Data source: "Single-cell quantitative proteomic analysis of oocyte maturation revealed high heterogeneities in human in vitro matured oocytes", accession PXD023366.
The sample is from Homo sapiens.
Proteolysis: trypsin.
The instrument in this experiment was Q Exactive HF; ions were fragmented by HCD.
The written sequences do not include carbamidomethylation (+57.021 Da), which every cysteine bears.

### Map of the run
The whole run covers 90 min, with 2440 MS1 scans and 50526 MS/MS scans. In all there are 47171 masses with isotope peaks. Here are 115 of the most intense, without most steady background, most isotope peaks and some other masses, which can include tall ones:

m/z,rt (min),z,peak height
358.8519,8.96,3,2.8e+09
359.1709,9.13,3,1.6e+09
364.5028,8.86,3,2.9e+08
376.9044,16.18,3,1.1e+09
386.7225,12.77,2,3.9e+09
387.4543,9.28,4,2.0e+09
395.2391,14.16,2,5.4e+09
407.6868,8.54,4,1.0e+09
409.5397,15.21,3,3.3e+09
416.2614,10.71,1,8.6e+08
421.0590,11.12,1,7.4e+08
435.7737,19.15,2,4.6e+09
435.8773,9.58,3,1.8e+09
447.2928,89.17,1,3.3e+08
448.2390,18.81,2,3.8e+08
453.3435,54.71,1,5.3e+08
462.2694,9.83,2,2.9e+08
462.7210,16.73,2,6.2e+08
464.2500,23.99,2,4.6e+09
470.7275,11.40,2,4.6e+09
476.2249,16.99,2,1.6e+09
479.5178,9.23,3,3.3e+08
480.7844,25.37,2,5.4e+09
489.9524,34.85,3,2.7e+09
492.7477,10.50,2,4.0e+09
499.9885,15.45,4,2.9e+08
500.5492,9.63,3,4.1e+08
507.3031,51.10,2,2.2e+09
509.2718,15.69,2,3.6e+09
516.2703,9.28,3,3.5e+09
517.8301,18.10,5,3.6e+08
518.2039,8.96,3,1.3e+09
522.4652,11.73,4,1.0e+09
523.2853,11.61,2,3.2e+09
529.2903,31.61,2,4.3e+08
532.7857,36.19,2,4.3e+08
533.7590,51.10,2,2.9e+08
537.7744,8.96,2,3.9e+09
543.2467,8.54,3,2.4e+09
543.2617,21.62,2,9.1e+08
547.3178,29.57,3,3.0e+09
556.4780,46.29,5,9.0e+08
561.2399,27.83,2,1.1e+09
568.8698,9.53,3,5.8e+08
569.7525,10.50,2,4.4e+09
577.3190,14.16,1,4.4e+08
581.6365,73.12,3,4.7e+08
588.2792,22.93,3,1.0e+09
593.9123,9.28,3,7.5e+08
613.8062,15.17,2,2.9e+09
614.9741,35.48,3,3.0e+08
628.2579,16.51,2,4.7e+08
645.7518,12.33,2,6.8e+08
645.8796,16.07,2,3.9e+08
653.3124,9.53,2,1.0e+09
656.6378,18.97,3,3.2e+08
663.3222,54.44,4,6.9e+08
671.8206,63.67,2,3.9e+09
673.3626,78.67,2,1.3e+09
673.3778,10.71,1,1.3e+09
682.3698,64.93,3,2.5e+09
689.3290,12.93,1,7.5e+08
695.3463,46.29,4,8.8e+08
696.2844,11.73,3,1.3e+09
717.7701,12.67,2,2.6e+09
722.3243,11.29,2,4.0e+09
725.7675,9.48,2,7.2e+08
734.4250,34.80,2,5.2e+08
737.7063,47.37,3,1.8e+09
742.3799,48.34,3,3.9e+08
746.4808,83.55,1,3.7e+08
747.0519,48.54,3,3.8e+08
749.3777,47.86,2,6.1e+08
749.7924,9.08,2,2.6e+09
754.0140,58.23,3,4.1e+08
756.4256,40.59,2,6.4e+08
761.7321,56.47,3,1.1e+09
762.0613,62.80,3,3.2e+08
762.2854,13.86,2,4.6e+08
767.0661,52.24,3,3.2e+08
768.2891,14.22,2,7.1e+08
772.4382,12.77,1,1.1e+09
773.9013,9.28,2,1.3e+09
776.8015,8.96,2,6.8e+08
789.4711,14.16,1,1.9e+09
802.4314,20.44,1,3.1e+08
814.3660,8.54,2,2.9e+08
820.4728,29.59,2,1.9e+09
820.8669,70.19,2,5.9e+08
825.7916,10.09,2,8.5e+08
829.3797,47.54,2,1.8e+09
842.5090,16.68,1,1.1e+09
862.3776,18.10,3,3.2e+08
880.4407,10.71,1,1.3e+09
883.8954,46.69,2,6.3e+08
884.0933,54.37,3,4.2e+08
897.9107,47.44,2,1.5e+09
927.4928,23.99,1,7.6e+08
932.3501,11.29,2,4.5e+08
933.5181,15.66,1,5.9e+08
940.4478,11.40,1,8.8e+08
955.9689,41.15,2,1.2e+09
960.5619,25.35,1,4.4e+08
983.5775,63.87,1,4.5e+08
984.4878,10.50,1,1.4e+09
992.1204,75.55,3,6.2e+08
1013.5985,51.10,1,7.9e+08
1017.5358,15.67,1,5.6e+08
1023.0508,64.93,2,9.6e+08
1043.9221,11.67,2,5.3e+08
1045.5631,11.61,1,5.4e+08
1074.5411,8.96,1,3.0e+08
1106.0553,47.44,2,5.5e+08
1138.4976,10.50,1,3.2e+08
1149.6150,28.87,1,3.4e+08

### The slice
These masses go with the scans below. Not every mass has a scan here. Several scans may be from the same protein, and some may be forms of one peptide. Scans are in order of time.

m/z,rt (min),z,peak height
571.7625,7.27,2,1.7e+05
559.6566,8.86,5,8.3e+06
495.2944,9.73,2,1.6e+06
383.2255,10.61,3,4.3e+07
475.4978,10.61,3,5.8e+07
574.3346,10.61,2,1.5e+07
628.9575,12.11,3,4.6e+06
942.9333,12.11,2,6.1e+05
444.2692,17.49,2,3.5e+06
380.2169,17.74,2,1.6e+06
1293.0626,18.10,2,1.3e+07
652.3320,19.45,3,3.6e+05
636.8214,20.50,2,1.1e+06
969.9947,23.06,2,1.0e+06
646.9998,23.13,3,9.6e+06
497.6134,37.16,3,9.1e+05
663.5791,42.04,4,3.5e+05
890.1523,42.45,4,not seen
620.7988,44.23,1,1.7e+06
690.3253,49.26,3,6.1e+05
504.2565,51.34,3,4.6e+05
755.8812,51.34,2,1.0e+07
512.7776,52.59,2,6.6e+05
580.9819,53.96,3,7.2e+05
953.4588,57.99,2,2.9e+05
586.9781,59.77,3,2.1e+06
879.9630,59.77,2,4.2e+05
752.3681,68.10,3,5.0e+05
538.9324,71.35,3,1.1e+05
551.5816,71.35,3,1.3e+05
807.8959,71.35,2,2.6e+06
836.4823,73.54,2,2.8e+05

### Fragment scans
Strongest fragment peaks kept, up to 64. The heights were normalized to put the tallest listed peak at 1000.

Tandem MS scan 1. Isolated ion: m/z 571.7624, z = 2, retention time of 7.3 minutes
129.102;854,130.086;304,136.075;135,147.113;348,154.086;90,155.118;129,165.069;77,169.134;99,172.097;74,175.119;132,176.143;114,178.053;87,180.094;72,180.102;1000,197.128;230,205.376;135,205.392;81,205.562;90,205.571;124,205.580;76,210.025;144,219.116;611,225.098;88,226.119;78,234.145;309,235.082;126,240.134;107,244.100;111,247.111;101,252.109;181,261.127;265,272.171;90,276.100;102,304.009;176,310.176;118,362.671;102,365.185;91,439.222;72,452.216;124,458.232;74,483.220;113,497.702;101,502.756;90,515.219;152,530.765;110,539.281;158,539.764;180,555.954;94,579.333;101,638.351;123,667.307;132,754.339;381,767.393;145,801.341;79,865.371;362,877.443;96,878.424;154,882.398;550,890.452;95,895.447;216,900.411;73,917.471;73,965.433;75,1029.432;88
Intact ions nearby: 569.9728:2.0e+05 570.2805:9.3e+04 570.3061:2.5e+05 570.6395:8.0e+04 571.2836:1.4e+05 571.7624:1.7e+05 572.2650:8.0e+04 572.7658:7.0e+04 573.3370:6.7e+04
Call: IM[+15.9949]QSSQSMSK - 0.99
Peak identities: y_1-18 = 129.102; y_8 = 882.398; y_7 = 754.339; y_8-17 = 865.371; y_1 = 147.113; y_2 = 234.145; y_1-17 = 130.086; b_2 = 261.127; b_2-64 = 197.128; parent-64^2 = 539.764; y_9^2 = 515.219; y_6 = 667.307; y_4 = 452.216; y_9-64^2 = 483.220; y_3 = 365.185; y_9 = 1029.432; y_9-64 = 965.433

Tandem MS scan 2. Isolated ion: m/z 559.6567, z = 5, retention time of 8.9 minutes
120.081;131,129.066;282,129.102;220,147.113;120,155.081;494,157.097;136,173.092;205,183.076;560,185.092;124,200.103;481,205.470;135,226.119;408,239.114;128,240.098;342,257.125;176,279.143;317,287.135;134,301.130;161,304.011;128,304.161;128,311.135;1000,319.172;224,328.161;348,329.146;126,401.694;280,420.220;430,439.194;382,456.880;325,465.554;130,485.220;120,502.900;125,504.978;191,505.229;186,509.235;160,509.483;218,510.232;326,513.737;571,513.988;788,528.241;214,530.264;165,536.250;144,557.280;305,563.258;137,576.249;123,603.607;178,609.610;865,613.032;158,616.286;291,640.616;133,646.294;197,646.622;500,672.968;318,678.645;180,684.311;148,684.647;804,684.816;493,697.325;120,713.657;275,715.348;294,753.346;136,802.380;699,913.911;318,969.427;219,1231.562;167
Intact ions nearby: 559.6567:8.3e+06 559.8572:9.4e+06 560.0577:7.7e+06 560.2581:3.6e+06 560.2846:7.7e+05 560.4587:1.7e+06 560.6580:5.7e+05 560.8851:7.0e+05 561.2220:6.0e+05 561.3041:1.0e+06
Call: EAQQAQSPQGYTHHGDTGVSGTHTGSR - 0.99
Peak identities: b_3-18 = 311.135; y_18^3 = 609.610; y_20^3 = 684.647; y_8 = 802.380; b_2-18 = 183.076; y_14^2 = 684.816; internal AQ = 200.103; y_4 = 420.220; internal PQ = 226.119; b_4-18 = 439.194; internal AQQ = 328.161; b_5-18 = 510.232; y_14^3 = 456.880; y_18^2 = 913.911; y_5^2 = 279.143; y_5 = 557.280; y_7 = 715.348; y_13^2 = 616.286; y_8^2 = 401.694; y_21^3 = 713.657; y_3 = 319.172; internal GV-28 = 129.102; y_19-17^2 = 969.427; b_5 = 528.241; a_2 = 173.092; internal QQ = 257.125; y_13 = 1231.562; y_11^2 = 530.264; internal PQGYTH = 684.311; y_16^3 = 536.250; y_15^2 = 753.346; internal GV = 157.097; internal AQS = 287.135; internal TH = 239.114; b_3 = 329.146; internal SP = 185.092

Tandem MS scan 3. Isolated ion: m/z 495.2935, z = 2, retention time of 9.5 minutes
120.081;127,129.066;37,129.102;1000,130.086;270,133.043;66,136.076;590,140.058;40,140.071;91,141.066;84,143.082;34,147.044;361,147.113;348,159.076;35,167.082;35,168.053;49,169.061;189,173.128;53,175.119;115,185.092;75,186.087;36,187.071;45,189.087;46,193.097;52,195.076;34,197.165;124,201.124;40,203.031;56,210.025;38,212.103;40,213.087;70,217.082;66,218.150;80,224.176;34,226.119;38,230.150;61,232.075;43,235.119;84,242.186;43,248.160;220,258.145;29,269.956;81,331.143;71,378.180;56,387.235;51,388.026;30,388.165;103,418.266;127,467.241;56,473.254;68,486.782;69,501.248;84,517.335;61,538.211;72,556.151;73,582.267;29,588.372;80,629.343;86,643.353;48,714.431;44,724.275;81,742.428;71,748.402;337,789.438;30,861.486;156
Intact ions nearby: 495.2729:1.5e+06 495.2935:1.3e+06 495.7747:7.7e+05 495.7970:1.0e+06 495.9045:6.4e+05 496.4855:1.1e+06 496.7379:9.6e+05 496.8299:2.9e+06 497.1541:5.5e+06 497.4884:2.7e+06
Call: KICAVGITK - 0.99
Peak identities: y_1-18 = 129.102; y_1 = 147.113; y_7 = 748.402; y_1-17 = 130.086; y_2 = 248.160; y_8 = 861.486; y_4 = 418.266; internal CAVG = 388.165; b_6 = 629.343; y_6 = 588.372; b_7 = 742.428; internal CAV = 331.143; parent-17^2 = 486.782; b_4 = 473.254; C(cam) immonium = 133.043; y_2-18 = 230.150; y_5 = 517.335; a_7 = 714.431; b_2 = 242.186; y_4-17^2 = 201.124; b_2-18 = 224.176

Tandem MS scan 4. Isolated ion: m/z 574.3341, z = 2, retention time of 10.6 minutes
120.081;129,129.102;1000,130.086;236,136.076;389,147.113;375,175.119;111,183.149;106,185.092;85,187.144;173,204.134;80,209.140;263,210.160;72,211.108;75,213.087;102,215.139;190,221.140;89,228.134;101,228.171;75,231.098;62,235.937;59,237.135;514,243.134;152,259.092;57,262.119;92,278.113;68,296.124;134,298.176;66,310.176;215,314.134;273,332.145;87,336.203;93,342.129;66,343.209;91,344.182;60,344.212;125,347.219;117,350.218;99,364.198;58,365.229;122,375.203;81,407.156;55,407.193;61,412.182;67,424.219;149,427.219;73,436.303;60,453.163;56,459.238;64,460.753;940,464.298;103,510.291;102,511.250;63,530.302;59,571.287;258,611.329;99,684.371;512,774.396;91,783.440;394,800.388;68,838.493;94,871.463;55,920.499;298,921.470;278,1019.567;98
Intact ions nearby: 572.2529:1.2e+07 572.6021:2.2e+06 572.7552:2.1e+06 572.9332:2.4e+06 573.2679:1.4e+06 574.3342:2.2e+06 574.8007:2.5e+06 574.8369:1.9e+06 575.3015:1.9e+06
Call: KVHVIFNYK - 0.99
Peak identities: y_1-18 = 129.102; y_7^2 = 460.753; internal VH = 237.135; y_5 = 684.371; y_6 = 783.440; Y immonium = 136.076; y_1 = 147.113; y_7 = 920.499; internal VH-28 = 209.140; y_4 = 571.287; y_1-17 = 130.086; y_2 = 310.176; y_3 = 424.219; F immonium = 120.081; b_3 = 365.229; b_3-18 = 347.219; b_4 = 464.298; y_8^2 = 510.291; internal HVI = 350.218; y_8 = 1019.567; b_7 = 838.493; internal VHV = 336.203; internal FN = 262.119; internal IFN = 375.203; b_2 = 228.171; b_2-18 = 210.160; internal NY = 278.113; y_3-17 = 407.193; a_4 = 436.303

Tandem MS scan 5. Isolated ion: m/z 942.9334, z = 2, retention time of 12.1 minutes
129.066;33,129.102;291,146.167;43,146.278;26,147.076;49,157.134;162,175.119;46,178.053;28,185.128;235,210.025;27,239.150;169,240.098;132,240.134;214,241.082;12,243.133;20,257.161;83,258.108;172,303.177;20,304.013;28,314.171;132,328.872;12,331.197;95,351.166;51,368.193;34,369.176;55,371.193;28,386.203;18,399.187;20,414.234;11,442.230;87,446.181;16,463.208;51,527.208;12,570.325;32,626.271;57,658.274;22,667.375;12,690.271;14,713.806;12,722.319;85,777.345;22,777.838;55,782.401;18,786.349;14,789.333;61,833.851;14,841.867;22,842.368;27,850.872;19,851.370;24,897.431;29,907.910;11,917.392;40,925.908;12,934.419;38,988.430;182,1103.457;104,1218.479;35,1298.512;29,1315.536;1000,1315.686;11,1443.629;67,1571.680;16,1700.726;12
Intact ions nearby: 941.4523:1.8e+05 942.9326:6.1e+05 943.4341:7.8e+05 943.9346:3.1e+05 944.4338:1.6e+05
Call: ALEQKPDDAQYYCQR - 0.99
Peak identities: y_10 = 1315.536; b_2 = 185.128; y_7 = 988.430; internal EQ = 258.108; a_2 = 157.134; b_3 = 314.171; internal EQ-18 = 240.098; y_8 = 1103.457; b_4 = 442.230; y_11^2 = 722.319; internal QK = 257.161; y_11 = 1443.629; y_5 = 789.333; y_4 = 626.271; y_12-17^2 = 777.838; y_3 = 463.208; y_1 = 175.119; y_6 = 917.392; parent-17^2 = 934.419; y_9 = 1218.479; internal EQK-18 = 368.193; b_5 = 570.325; y_10-17 = 1298.512; b_8 = 897.431; internal LEQ = 371.193; y_13-18^2 13C = 842.368; y_13^2 13C = 851.370; y_10^2 = 658.274; y_13-18^2 = 841.867; y_12-18^2 = 777.345; internal LE = 243.133; y_2 = 303.177; y_13^2 = 850.872; b_7 = 782.401; internal EQK = 386.203; y_3-17 = 446.181; y_12 = 1571.680; y_12^2 = 786.349; internal PDDAQY = 690.271; b_6 = 667.375; internal PDDAQ = 527.208; y_11-17^2 = 713.806; y_13 = 1700.726; a_4 = 414.234

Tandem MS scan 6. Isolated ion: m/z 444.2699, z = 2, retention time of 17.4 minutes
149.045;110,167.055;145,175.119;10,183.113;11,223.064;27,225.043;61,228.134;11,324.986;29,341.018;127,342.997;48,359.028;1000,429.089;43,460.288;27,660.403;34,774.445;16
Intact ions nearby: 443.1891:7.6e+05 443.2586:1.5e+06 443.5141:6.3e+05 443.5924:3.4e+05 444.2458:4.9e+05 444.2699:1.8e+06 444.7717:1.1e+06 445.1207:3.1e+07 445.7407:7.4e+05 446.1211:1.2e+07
Call: LNSLTLAR - 0.90
Peak identities: y_6 = 660.403; y_4 = 460.288; y_7 = 774.445; b_2 = 228.134; y_1 = 175.119

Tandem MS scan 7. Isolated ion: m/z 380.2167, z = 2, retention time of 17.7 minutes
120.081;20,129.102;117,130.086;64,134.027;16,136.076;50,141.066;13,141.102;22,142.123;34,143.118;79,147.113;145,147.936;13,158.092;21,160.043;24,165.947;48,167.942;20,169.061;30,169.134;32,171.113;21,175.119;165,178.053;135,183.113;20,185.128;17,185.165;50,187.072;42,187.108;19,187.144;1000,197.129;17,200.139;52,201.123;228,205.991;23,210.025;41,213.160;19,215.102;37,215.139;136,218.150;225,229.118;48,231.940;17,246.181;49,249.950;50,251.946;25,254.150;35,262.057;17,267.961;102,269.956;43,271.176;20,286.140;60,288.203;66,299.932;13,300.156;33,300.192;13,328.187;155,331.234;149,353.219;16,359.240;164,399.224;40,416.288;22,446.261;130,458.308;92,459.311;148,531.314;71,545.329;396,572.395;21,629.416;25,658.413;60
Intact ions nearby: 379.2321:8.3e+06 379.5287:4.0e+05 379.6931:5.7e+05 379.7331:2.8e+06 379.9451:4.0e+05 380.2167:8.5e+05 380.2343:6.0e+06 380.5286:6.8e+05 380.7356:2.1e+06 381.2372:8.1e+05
Call: DLDAVVK - 0.85
Peak identities: a_2 = 201.123; y_1 = 147.113; y_1-18 = 129.102; y_5 = 531.314; y_1-17 = 130.086; y_2 = 246.181; b_2 = 229.118; y_4 = 416.288

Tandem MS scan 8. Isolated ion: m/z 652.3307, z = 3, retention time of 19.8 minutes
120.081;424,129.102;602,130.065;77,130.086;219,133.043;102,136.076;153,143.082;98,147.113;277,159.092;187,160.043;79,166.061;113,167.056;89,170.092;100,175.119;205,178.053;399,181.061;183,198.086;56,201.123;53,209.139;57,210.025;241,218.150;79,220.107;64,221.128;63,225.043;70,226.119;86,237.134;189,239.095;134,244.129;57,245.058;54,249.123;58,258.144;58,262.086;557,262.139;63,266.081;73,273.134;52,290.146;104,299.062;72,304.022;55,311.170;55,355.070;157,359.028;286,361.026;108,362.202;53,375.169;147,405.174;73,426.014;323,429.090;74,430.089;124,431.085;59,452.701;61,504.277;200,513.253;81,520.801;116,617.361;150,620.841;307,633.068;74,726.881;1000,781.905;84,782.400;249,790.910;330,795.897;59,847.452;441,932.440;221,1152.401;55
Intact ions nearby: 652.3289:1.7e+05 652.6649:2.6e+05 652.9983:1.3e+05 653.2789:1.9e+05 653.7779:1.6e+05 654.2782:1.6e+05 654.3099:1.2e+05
Call: NM[+15.9949]IQPDAEQRPSAAALAR - 0.90
Peak identities: y_14^2 = 726.881; b_2 = 262.086; y_16^2 = 847.452; y_15^2 = 790.910; y_12^2 = 620.841; y_15-17^2 = 782.400; y_1 = 175.119; b_3 = 375.169; y_10^2 = 520.801; y_15-18^2 = 781.905; b_2-64 = 198.086; b_3-64 = 311.170; b_2-17 = 245.058

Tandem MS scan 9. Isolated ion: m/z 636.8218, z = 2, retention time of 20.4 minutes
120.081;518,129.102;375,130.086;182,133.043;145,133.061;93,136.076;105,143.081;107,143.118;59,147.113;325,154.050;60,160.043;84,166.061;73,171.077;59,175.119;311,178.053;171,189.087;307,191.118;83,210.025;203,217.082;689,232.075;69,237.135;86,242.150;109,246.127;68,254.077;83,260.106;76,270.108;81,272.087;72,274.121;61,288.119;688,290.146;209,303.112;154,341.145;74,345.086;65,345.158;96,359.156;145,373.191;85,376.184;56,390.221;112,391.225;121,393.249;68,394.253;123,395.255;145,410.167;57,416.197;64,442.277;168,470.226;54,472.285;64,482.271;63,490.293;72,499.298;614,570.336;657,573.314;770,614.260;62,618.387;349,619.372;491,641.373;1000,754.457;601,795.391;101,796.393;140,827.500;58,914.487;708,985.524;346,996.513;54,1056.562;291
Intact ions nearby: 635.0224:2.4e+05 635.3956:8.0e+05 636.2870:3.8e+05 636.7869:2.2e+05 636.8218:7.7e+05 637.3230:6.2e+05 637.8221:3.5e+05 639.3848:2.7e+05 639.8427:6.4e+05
Call: SEAACLAAGPGIR - 0.99
Peak identities: y_7 = 641.373; y_9 = 914.487; b_2 = 217.082; b_3 = 288.119; y_6 = 570.336; y_5 = 499.298; y_8 = 754.457; y_10 = 985.524; y_1 = 175.119; a_2 = 189.087; y_11 = 1056.562; y_4 = 442.277; internal AAC = 303.112; b_4 = 359.156; C(cam) immonium = 133.043; internal AA = 143.081; internal ACL = 345.158; b_3-18 = 270.108; b_4-18 = 341.145; internal AC = 232.075; internal CL-28 = 246.127; internal AACL = 416.197; y_5-17 = 482.271; b_6-18 = 614.260; internal CL = 274.121

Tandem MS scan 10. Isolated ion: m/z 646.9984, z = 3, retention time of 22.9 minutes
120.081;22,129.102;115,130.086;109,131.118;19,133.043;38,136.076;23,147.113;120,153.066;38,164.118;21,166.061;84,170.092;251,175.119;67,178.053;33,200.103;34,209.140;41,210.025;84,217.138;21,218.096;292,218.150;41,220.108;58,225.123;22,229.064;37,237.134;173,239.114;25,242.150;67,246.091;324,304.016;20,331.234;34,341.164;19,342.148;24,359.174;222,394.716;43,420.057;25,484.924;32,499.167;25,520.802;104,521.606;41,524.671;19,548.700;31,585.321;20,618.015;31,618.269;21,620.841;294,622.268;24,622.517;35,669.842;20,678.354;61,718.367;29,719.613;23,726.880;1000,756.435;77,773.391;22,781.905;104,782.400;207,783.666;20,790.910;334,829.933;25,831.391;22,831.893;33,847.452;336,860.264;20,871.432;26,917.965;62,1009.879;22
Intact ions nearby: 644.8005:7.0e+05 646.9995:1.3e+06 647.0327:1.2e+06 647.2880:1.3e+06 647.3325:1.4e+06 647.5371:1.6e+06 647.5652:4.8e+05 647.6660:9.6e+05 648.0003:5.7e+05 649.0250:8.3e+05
Compared with scan 8, the neutral mass is about 16.00 Da lighter. Recurring here: scan 8's y_1, y_10^2, y_12^2, y_14^2, y_15^2 and y_16^2. Shifted by that mass: scan 8's b_2 to 246.091, b_3 to 359.174.
Call: NMIQPDAEQRPSAAALAR - 0.99
Peak identities: y_14^2 = 726.880; y_16^2 = 847.452; y_15^2 = 790.910; b_2 = 246.091; y_12^2 = 620.841; a_2 = 218.096; b_3 = 359.174; y_15-17^2 = 782.400; y_10^2 = 520.802; y_15-18^2 = 781.905; y_8 = 756.435; y_1 = 175.119; internal IQ = 242.150; y_13^2 = 678.354; b_2-17 = 229.064; y_14-17^2 = 718.367; b_3-17 = 342.148; y_11^2 = 585.321; y_13-17^2 = 669.842; b_3-18 = 341.164

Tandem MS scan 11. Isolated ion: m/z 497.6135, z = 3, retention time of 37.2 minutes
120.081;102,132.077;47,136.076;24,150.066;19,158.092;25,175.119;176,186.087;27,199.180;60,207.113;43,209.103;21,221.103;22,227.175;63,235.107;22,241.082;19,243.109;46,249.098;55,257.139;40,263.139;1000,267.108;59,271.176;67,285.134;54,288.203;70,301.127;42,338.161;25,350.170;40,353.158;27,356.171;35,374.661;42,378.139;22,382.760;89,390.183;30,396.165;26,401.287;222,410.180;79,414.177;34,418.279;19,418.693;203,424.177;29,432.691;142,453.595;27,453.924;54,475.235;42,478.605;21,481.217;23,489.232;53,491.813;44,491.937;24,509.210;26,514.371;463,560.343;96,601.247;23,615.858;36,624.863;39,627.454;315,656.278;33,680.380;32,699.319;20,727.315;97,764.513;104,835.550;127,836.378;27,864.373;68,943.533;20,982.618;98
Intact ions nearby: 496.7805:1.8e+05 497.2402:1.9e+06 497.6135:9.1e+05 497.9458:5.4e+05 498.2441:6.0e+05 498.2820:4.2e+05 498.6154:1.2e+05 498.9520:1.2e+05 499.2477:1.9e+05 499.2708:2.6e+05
Call: no confident match

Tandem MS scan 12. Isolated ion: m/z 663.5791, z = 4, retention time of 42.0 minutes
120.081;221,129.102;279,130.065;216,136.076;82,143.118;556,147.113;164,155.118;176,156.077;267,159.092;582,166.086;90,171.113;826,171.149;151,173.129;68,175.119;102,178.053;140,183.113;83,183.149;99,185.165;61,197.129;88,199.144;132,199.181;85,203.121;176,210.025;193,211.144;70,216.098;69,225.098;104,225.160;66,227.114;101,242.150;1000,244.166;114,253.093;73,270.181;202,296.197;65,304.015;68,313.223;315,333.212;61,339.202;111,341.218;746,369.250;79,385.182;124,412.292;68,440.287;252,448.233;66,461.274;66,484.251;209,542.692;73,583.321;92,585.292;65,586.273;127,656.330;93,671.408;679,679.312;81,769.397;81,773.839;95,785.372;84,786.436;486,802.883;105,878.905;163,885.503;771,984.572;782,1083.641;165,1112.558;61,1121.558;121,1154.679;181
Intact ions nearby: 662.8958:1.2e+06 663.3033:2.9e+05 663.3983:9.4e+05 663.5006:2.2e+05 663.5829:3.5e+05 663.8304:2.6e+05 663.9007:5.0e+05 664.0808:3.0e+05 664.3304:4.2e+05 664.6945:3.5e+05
Call: ILDHLTMIDNKNESELEAHLCR - 0.90
Peak identities: y_1 = 175.119; y_5 = 656.330; a_2 = 199.181; y_6 = 785.372; y_11^2 = 679.312; y_3 = 448.233; y_4 = 585.292

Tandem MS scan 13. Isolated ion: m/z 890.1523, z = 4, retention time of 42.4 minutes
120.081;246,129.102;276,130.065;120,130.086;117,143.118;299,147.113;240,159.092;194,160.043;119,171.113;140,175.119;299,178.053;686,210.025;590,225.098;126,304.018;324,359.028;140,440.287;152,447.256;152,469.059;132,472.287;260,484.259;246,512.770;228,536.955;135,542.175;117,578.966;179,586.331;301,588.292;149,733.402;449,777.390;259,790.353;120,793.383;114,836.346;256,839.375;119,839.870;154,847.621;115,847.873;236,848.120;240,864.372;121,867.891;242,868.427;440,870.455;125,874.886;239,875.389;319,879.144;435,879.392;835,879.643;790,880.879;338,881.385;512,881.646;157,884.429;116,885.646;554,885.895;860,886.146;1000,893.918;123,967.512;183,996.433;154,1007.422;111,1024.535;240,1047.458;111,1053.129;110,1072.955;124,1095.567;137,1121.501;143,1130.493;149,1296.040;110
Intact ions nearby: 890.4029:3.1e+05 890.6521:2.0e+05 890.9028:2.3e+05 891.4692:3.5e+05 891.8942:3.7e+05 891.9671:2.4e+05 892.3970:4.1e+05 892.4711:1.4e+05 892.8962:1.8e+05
Call: GLTEGLHGFHVHEFGDNTAGCTSAGPHFNPLSR + a potassium ion in place of a proton (+37.956 Da) (site open) - 0.40
Peak identities: parent-17^4 13C = 886.146; parent-17^4 = 885.895; parent-18^4 = 885.646; y_6 = 733.402; y_5 = 586.331; a_2 = 143.118; y_1 = 175.119; y_4 = 472.287; F immonium = 120.081; y_8^2 = 484.259; y_9 = 1024.535; y_31^4 13C2 = 848.120; y_31^4 13C = 847.873; y_9^2 = 512.770; y_8 = 967.512; y_27^3 = 996.433; b_2 = 171.113; y_10 = 1095.567; y_7 = 870.455; y_17^2 = 893.918; b_25^3 = 864.372; y_31^4 = 847.621; b_25^2 = 1296.040; y_29^3 = 1053.129

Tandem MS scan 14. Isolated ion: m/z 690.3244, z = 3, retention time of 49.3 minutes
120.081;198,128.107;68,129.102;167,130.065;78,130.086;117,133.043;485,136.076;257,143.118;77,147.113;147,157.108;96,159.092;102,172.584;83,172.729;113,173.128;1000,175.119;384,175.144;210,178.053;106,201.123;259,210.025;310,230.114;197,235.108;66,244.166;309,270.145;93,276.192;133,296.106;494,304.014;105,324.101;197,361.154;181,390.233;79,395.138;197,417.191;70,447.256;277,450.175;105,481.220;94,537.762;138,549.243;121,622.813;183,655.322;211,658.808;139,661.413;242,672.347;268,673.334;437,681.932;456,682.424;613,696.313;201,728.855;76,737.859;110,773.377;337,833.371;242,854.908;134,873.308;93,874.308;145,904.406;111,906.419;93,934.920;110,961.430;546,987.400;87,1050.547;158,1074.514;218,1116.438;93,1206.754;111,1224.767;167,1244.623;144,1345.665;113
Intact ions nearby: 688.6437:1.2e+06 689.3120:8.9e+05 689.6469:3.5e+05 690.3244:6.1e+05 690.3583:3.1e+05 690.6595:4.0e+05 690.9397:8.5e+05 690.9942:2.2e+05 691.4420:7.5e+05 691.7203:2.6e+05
Call: SICYAETGLLGAHFVCDR - 0.99
Peak identities: a_2 = 173.128; y_8 = 961.430; internal CY-28 = 296.106; C(cam) immonium = 133.043; y_12^2 = 673.334; y_1 = 175.119; y_14^2 = 773.377; b_2 = 201.123; Y immonium = 136.076; y_6 = 833.371; y_9 = 1074.514; y_5 = 696.313; F immonium = 120.081; internal CYA = 395.138; internal CY = 324.101; y_11^2 = 622.813; b_3 = 361.154; y_11 = 1244.623; y_9^2 = 537.762; y_15^2 = 854.908; y_4 = 549.243; y_12 = 1345.665; y_7 = 904.406; y_16^2 = 934.920; y_13^2 = 737.859; y_3 = 450.175; y_1-18 = 157.108; y_8^2 = 481.220; y_13-18^2 = 728.855; y_6^2 = 417.191; internal YA = 235.108

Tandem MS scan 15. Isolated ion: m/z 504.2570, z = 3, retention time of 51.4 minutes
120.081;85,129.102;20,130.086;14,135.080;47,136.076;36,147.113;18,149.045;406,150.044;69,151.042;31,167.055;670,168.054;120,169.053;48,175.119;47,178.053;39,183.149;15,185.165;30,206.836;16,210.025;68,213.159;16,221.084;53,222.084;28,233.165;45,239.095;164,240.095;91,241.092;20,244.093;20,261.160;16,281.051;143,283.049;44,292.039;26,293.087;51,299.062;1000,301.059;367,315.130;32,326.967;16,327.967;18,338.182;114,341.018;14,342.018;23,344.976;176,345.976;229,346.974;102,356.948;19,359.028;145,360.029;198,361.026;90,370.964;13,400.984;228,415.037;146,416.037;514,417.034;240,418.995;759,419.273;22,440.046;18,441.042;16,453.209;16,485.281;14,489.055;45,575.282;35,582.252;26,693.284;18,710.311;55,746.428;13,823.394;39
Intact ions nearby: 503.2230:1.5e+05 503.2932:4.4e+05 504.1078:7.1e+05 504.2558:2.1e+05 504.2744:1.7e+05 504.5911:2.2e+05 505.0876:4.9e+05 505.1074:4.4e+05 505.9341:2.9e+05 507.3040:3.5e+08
Call: FLANEILQEDYR - 0.90
Peak identities: y_2 = 338.182; F immonium = 120.081; y_5 = 710.311; y_1 = 175.119; a_2 = 233.165; y_6 = 823.394; Y immonium = 136.076; b_5 = 575.282; y_4 = 582.252; y_5-17 = 693.284; y_3 = 453.209; b_2 = 261.160

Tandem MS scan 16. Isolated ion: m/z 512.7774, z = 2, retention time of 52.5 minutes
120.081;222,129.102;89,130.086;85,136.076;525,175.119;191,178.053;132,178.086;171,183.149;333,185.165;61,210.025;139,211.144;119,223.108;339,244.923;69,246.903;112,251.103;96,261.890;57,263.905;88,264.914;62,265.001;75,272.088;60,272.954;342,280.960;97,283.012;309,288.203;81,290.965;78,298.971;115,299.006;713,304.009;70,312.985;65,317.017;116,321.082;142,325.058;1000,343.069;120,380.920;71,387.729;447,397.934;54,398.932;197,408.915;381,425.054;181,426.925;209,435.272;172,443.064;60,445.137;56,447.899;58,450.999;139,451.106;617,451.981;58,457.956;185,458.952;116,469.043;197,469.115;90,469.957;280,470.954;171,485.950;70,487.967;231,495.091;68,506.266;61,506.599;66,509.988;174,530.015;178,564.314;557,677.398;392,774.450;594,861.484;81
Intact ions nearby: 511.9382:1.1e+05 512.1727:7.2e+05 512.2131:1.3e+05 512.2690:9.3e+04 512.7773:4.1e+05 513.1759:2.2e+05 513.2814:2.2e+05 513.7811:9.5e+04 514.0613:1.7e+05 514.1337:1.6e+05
Call: YSPLEFLR - 0.99
Peak identities: y_6 = 774.450; y_4 = 564.314; Y immonium = 136.076; y_6^2 = 387.729; y_5 = 677.398; a_2 = 223.108; F immonium = 120.081; y_1 = 175.119; y_3 = 435.272; b_2 = 251.103; y_7 = 861.484; y_2 = 288.203

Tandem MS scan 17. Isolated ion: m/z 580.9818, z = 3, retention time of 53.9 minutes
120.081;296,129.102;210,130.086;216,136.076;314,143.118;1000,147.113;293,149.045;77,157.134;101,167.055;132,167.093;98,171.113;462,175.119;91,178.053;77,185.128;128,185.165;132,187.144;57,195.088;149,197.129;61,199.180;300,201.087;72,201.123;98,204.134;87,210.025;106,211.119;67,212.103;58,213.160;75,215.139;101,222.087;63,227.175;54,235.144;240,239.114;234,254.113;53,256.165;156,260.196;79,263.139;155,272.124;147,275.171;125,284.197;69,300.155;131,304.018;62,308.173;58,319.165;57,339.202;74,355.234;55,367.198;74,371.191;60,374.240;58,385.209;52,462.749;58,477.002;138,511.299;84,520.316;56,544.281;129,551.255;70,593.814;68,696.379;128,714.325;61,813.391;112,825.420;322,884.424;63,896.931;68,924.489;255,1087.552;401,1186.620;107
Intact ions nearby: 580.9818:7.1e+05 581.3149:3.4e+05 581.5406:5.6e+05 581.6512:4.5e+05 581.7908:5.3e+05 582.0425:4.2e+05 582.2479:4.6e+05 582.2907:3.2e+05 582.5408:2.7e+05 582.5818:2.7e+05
Call: GLEAALVYVENAHVAGK - 0.99
Peak identities: a_2 = 143.118; b_2 = 171.113; y_10 = 1087.552; y_8 = 825.420; Y immonium = 136.076; y_1 = 147.113; y_9 = 924.489; internal VY-28 = 235.144; y_1-17 = 130.086; y_1-18 = 129.102; internal AAL = 256.165; internal VY = 263.139; internal EAA = 272.124; internal LV-28 = 185.165; b_3 = 300.155; y_10^2 = 544.281; internal AL = 185.128; y_7 = 696.379; y_3 = 275.171; y_11 = 1186.620; internal AL-28 = 157.134; y_2 = 204.134; y_5 = 511.299; internal LV = 213.160; internal EA = 201.087; internal ALV = 284.197; y_11^2 = 593.814; b_4 = 371.191; internal AHV = 308.173; y_4 = 374.240; y_9^2 = 462.749; internal AALV = 355.234; internal EAA-18 = 254.113; internal LEAA = 385.209

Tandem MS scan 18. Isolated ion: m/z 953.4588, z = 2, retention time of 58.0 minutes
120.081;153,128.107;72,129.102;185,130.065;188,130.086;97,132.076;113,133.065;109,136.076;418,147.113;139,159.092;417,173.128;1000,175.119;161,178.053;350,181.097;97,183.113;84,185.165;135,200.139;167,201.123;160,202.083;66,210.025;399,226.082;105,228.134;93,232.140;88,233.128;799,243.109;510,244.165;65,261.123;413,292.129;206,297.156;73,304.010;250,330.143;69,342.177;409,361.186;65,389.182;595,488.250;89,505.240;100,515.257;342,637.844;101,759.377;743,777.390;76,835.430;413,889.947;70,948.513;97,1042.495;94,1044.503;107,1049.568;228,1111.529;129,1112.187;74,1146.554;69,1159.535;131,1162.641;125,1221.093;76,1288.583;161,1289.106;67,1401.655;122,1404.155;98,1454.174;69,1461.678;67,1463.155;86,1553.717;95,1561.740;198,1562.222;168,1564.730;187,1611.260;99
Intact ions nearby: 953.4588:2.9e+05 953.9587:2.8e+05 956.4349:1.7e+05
Call: NQVYLEDGLDPFPGEGR - 0.99
Peak identities: y_7 = 759.377; b_2 = 243.109; Y immonium = 136.076; b_3 = 342.177; y_5 = 515.257; y_14 = 1564.730; y_1 = 175.119; y_12 = 1288.583; F immonium = 120.081; y_11 = 1159.535; y_13 = 1401.655; y_10 = 1044.503; b_2-17 = 226.082; b_4 = 505.240; y_2 = 232.140; y_3 = 361.186

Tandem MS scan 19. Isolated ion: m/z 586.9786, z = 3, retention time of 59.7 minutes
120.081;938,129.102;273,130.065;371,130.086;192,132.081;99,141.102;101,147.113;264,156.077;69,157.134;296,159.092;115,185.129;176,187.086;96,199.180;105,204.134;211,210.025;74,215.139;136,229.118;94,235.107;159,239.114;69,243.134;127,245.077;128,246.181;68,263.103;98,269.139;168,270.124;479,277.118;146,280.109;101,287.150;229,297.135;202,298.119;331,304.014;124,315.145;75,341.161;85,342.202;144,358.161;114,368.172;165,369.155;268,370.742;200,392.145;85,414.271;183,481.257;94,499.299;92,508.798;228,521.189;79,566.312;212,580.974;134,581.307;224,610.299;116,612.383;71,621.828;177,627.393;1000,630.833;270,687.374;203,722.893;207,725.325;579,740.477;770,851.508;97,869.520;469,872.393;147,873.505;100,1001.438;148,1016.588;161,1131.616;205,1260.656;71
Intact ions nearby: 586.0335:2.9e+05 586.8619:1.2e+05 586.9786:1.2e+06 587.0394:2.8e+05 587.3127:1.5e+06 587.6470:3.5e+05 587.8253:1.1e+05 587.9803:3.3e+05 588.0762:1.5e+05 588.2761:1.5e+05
Call: QWALEDFEIGRPLGK - 0.99
Peak identities: y_6 = 627.393; F immonium = 120.081; y_7 = 740.477; b_6-18 = 725.325; y_8 = 869.520; b_2-17 = 298.119; internal AL-28 = 157.134; y_1-18 = 129.102; y_11^2 = 630.833; b_3-17 = 369.155; y_1 = 147.113; a_2 = 287.150; y_9^2 = 508.798; parent-17^3 = 581.307; y_10^2 = 566.312; y_2 = 204.134; y_13^2 = 722.893; y_10 = 1131.616; y_12^2 = 687.374; b_2-18 = 297.135; y_7^2 = 370.742; y_1-17 = 130.086; y_4 = 414.271; y_11-18^2 = 621.828; internal AL = 185.129; b_3-18 = 368.172; y_9 = 1016.588; internal DF-28 = 235.107; b_8-18 = 1001.438; b_7-18 = 872.393; internal FE = 277.118; internal LE-28 = 215.139; parent-18^3 = 580.974; internal ED = 245.077; internal LE = 243.134; b_5-18 = 610.299; W immonium = 159.092; internal LED = 358.161; internal DF = 263.103; y_8-18 = 851.508; b_4-18 = 481.257; internal EDF = 392.145; internal EDFE = 521.189; b_2 = 315.145; y_11 = 1260.656

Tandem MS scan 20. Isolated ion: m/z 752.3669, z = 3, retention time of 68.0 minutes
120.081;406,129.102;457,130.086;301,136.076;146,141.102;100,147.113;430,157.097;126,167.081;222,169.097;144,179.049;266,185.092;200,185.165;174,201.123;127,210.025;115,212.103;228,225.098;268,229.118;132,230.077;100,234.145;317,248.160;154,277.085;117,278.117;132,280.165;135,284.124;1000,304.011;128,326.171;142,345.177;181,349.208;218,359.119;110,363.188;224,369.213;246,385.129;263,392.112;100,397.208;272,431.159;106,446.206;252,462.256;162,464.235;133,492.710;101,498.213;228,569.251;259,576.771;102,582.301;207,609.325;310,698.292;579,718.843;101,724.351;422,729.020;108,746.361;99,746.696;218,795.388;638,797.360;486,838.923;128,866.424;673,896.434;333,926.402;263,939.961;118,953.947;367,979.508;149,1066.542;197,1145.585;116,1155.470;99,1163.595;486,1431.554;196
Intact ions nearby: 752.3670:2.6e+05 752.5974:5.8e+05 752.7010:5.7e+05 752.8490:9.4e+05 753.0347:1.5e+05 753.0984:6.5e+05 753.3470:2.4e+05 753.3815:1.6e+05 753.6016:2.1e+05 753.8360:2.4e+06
Call: ASAFALQEQPVVNAVIDDTTK, carrying a calcium ion in place of two protons (+37.947 Da) at an undetermined site - 0.40
Peak identities: y_1-18 = 129.102; y_1 = 147.113; F immonium = 120.081; y_1-17 = 130.086; b_3-18 = 212.103; parent-17^3 = 746.696; y_3 = 349.208; y_2 = 248.160; y_4 = 464.235; y_17^2 = 939.961; parent-18^3 = 746.361

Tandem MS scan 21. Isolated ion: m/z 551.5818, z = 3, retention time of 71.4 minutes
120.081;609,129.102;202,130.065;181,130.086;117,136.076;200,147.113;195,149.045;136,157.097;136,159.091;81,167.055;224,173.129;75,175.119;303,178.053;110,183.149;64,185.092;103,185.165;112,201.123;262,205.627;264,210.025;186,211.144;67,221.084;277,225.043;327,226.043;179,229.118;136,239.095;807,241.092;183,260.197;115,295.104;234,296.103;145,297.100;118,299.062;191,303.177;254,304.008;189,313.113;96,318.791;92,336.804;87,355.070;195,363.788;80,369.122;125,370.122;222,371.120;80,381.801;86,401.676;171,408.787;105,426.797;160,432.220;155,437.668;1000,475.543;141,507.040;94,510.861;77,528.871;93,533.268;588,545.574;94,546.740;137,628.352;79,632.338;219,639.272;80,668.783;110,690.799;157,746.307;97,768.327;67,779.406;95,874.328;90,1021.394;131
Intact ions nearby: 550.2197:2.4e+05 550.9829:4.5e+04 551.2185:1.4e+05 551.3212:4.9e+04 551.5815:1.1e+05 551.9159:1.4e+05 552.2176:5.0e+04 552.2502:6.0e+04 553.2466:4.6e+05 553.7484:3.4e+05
Call: VEFTFPDFVTEGAR + a calcium ion in place of two protons (+37.947 Da) (site open) - 0.90
Peak identities: F immonium = 120.081; y_5 = 533.268; y_1 = 175.119; a_2 = 201.123; y_3 = 303.177; y_6 = 632.338; y_4 = 432.220; y_12^3 = 475.543; b_2 = 229.118; b_8 = 1021.394; y_7 = 779.406; parent-18^3 = 545.574; b_7 = 874.328; y_11^2 = 639.272; y_13-18^2 = 768.327

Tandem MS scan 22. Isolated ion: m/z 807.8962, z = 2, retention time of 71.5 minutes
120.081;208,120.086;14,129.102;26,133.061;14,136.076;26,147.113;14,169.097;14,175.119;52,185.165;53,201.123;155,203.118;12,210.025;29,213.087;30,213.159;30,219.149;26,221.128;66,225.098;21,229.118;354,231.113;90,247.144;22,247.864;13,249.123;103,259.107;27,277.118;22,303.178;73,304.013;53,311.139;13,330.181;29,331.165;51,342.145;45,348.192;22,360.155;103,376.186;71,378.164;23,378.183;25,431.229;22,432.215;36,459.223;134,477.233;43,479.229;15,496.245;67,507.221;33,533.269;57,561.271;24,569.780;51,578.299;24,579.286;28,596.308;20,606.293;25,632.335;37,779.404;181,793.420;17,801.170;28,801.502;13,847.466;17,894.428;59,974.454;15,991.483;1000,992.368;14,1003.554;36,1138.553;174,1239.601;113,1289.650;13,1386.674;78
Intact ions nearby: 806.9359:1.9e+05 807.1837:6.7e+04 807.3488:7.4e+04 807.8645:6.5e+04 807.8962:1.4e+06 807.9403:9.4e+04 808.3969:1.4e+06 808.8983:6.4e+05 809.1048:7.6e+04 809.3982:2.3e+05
Compared with scan 21, the neutral mass is about 37.95 Da lighter. Recurring here: scan 21's b_2, y_1, y_3, y_5, y_6 and y_7.
Call: VEFTFPDFVTEGAR - 0.99
Peak identities: y_9 = 991.483; b_2 = 229.118; F immonium = 120.081; y_7 = 779.404; y_10 = 1138.553; a_2 = 201.123; b_4-18 = 459.223; y_11 = 1239.601; internal FT = 249.123; internal FPD = 360.155; internal FT-18 = 231.113; y_12 = 1386.674; y_3 = 303.178; b_3 = 376.186; y_9^2 = 496.245; internal FT-28 = 221.128; y_8 = 894.428; y_5 = 533.269; y_1 = 175.119; y_10^2 = 569.780; b_4 = 477.233; y_6 = 632.335; internal FPDF = 507.221; internal PD = 213.087; internal EF-18 = 259.107; internal FV-28 = 219.149; b_5-18 = 606.293; y_10-17^2 = 561.271; internal EFT = 378.164; internal FV = 247.144; internal EF = 277.118; a_3 = 348.192; y_9-17 = 974.454

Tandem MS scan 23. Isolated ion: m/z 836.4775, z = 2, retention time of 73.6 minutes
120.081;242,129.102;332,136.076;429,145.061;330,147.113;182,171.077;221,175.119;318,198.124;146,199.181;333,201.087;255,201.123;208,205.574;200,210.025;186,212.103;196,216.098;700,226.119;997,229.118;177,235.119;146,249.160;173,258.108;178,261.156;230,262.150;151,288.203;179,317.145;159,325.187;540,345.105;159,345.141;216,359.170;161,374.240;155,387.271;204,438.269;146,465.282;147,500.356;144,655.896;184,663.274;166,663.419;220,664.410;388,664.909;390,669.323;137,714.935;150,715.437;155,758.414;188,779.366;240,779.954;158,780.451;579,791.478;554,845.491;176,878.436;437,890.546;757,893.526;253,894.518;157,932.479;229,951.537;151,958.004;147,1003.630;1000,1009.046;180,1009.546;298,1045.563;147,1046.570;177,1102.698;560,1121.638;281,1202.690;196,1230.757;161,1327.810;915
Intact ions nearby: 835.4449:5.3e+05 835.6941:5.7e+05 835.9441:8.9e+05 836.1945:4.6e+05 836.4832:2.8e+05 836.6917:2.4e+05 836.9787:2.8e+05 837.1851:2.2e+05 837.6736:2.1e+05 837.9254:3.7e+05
Call: SGAEPQVLVQYLVLR - 0.99
Peak identities: y_8 = 1003.630; internal PQ = 226.119; y_11 = 1327.810; y_7 = 890.546; b_3 = 216.098; y_9 = 1102.698; y_6 = 791.478; internal PQV = 325.187; Y immonium = 136.076; y_11^2 13C = 664.909; y_11^2 = 664.410; b_2 = 145.061; y_1 = 175.119; internal AE = 201.087; y_5 = 663.419; b_4 = 345.141; y_3 = 387.271; y_11-17^2 = 655.896; y_2 = 288.203; internal GAE = 258.108; y_10 = 1230.757; a_4 = 317.145; internal PQ-28 = 198.124; internal PQVL = 438.269; y_4 = 500.356; b_7 = 669.323

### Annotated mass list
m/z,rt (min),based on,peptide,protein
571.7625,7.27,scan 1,IM[+15.9949]QSSQSMSK,ATRN
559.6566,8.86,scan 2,EAQQAQSPQGYTHHGDTGVSGTHTGSR,WEE2
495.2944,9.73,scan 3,KICAVGITK,CSE1L
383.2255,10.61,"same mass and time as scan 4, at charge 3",KVHVIFNYK,CALR
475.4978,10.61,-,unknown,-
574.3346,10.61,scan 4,KVHVIFNYK,CALR
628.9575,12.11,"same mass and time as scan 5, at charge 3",ALEQKPDDAQYYCQR,SUGT1
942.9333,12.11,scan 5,ALEQKPDDAQYYCQR,SUGT1
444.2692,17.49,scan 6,LNSLTLAR,SHOC2
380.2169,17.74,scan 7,DLDAVVK,TACC3
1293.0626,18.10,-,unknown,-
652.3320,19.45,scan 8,NM[+15.9949]IQPDAEQRPSAAALAR,WEE2
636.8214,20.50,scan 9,SEAACLAAGPGIR,ATRN
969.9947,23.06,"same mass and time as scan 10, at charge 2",NMIQPDAEQRPSAAALAR,WEE2
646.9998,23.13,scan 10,NMIQPDAEQRPSAAALAR,WEE2
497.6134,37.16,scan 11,unknown,-
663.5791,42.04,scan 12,ILDHLTMIDNKNESELEAHLCR,CKAP5
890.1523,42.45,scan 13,GLTEGLHGFHVHEFGDNTAGCTSAGPHFNPLSR + a potassium ion in place of a proton (+37.956 Da) (site open) (only a guess),"SOD1, if the peptide is right"
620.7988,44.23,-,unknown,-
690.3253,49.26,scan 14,SICYAETGLLGAHFVCDR,UQCRC1
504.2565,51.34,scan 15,FLANEILQEDYR,WEE2
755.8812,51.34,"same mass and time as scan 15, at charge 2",FLANEILQEDYR,WEE2
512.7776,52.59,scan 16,YSPLEFLR,EFL1
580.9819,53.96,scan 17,GLEAALVYVENAHVAGK,CKAP5
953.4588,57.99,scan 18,NQVYLEDGLDPFPGEGR,UBXN11
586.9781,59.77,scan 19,QWALEDFEIGRPLGK,AURKA
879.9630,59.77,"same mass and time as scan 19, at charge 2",QWALEDFEIGRPLGK,AURKA
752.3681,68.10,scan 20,ASAFALQEQPVVNAVIDDTTK + a calcium ion in place of two protons (+37.947 Da) (site open) (only a guess),"DLST, if the peptide is right"
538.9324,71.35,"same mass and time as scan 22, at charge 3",VEFTFPDFVTEGAR,AURKA
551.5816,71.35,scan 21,"VEFTFPDFVTEGAR, carrying a calcium ion in place of two protons (+37.947 Da) at an undetermined site",AURKA
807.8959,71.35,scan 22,VEFTFPDFVTEGAR,AURKA
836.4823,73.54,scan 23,SGAEPQVLVQYLVLR,PTRHD1

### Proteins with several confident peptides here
- Scans 1 and 9: 2 peptides of Attractin (ATRN, O75882). These scans cover residues 653-665 and 841-850 of its 1429 residues.
- Scans 2, 8, 10 and 15: 3 peptides of Wee1-like protein kinase 2 (WEE2, P0C1S8). These scans cover residues 399-410, 465-482 and 516-542 of its 567 residues.
- Scans 12 and 17: 2 peptides of Cytoskeleton-associated protein 5 (CKAP5, Q14008). These scans cover residues 68-84 and 1775-1796 of its 2032 residues.
- Scans 19, 21 and 22: 2 peptides of Aurora kinase A (AURKA, O14965). These scans cover residues 127-141 and 344-357 of its 403 residues.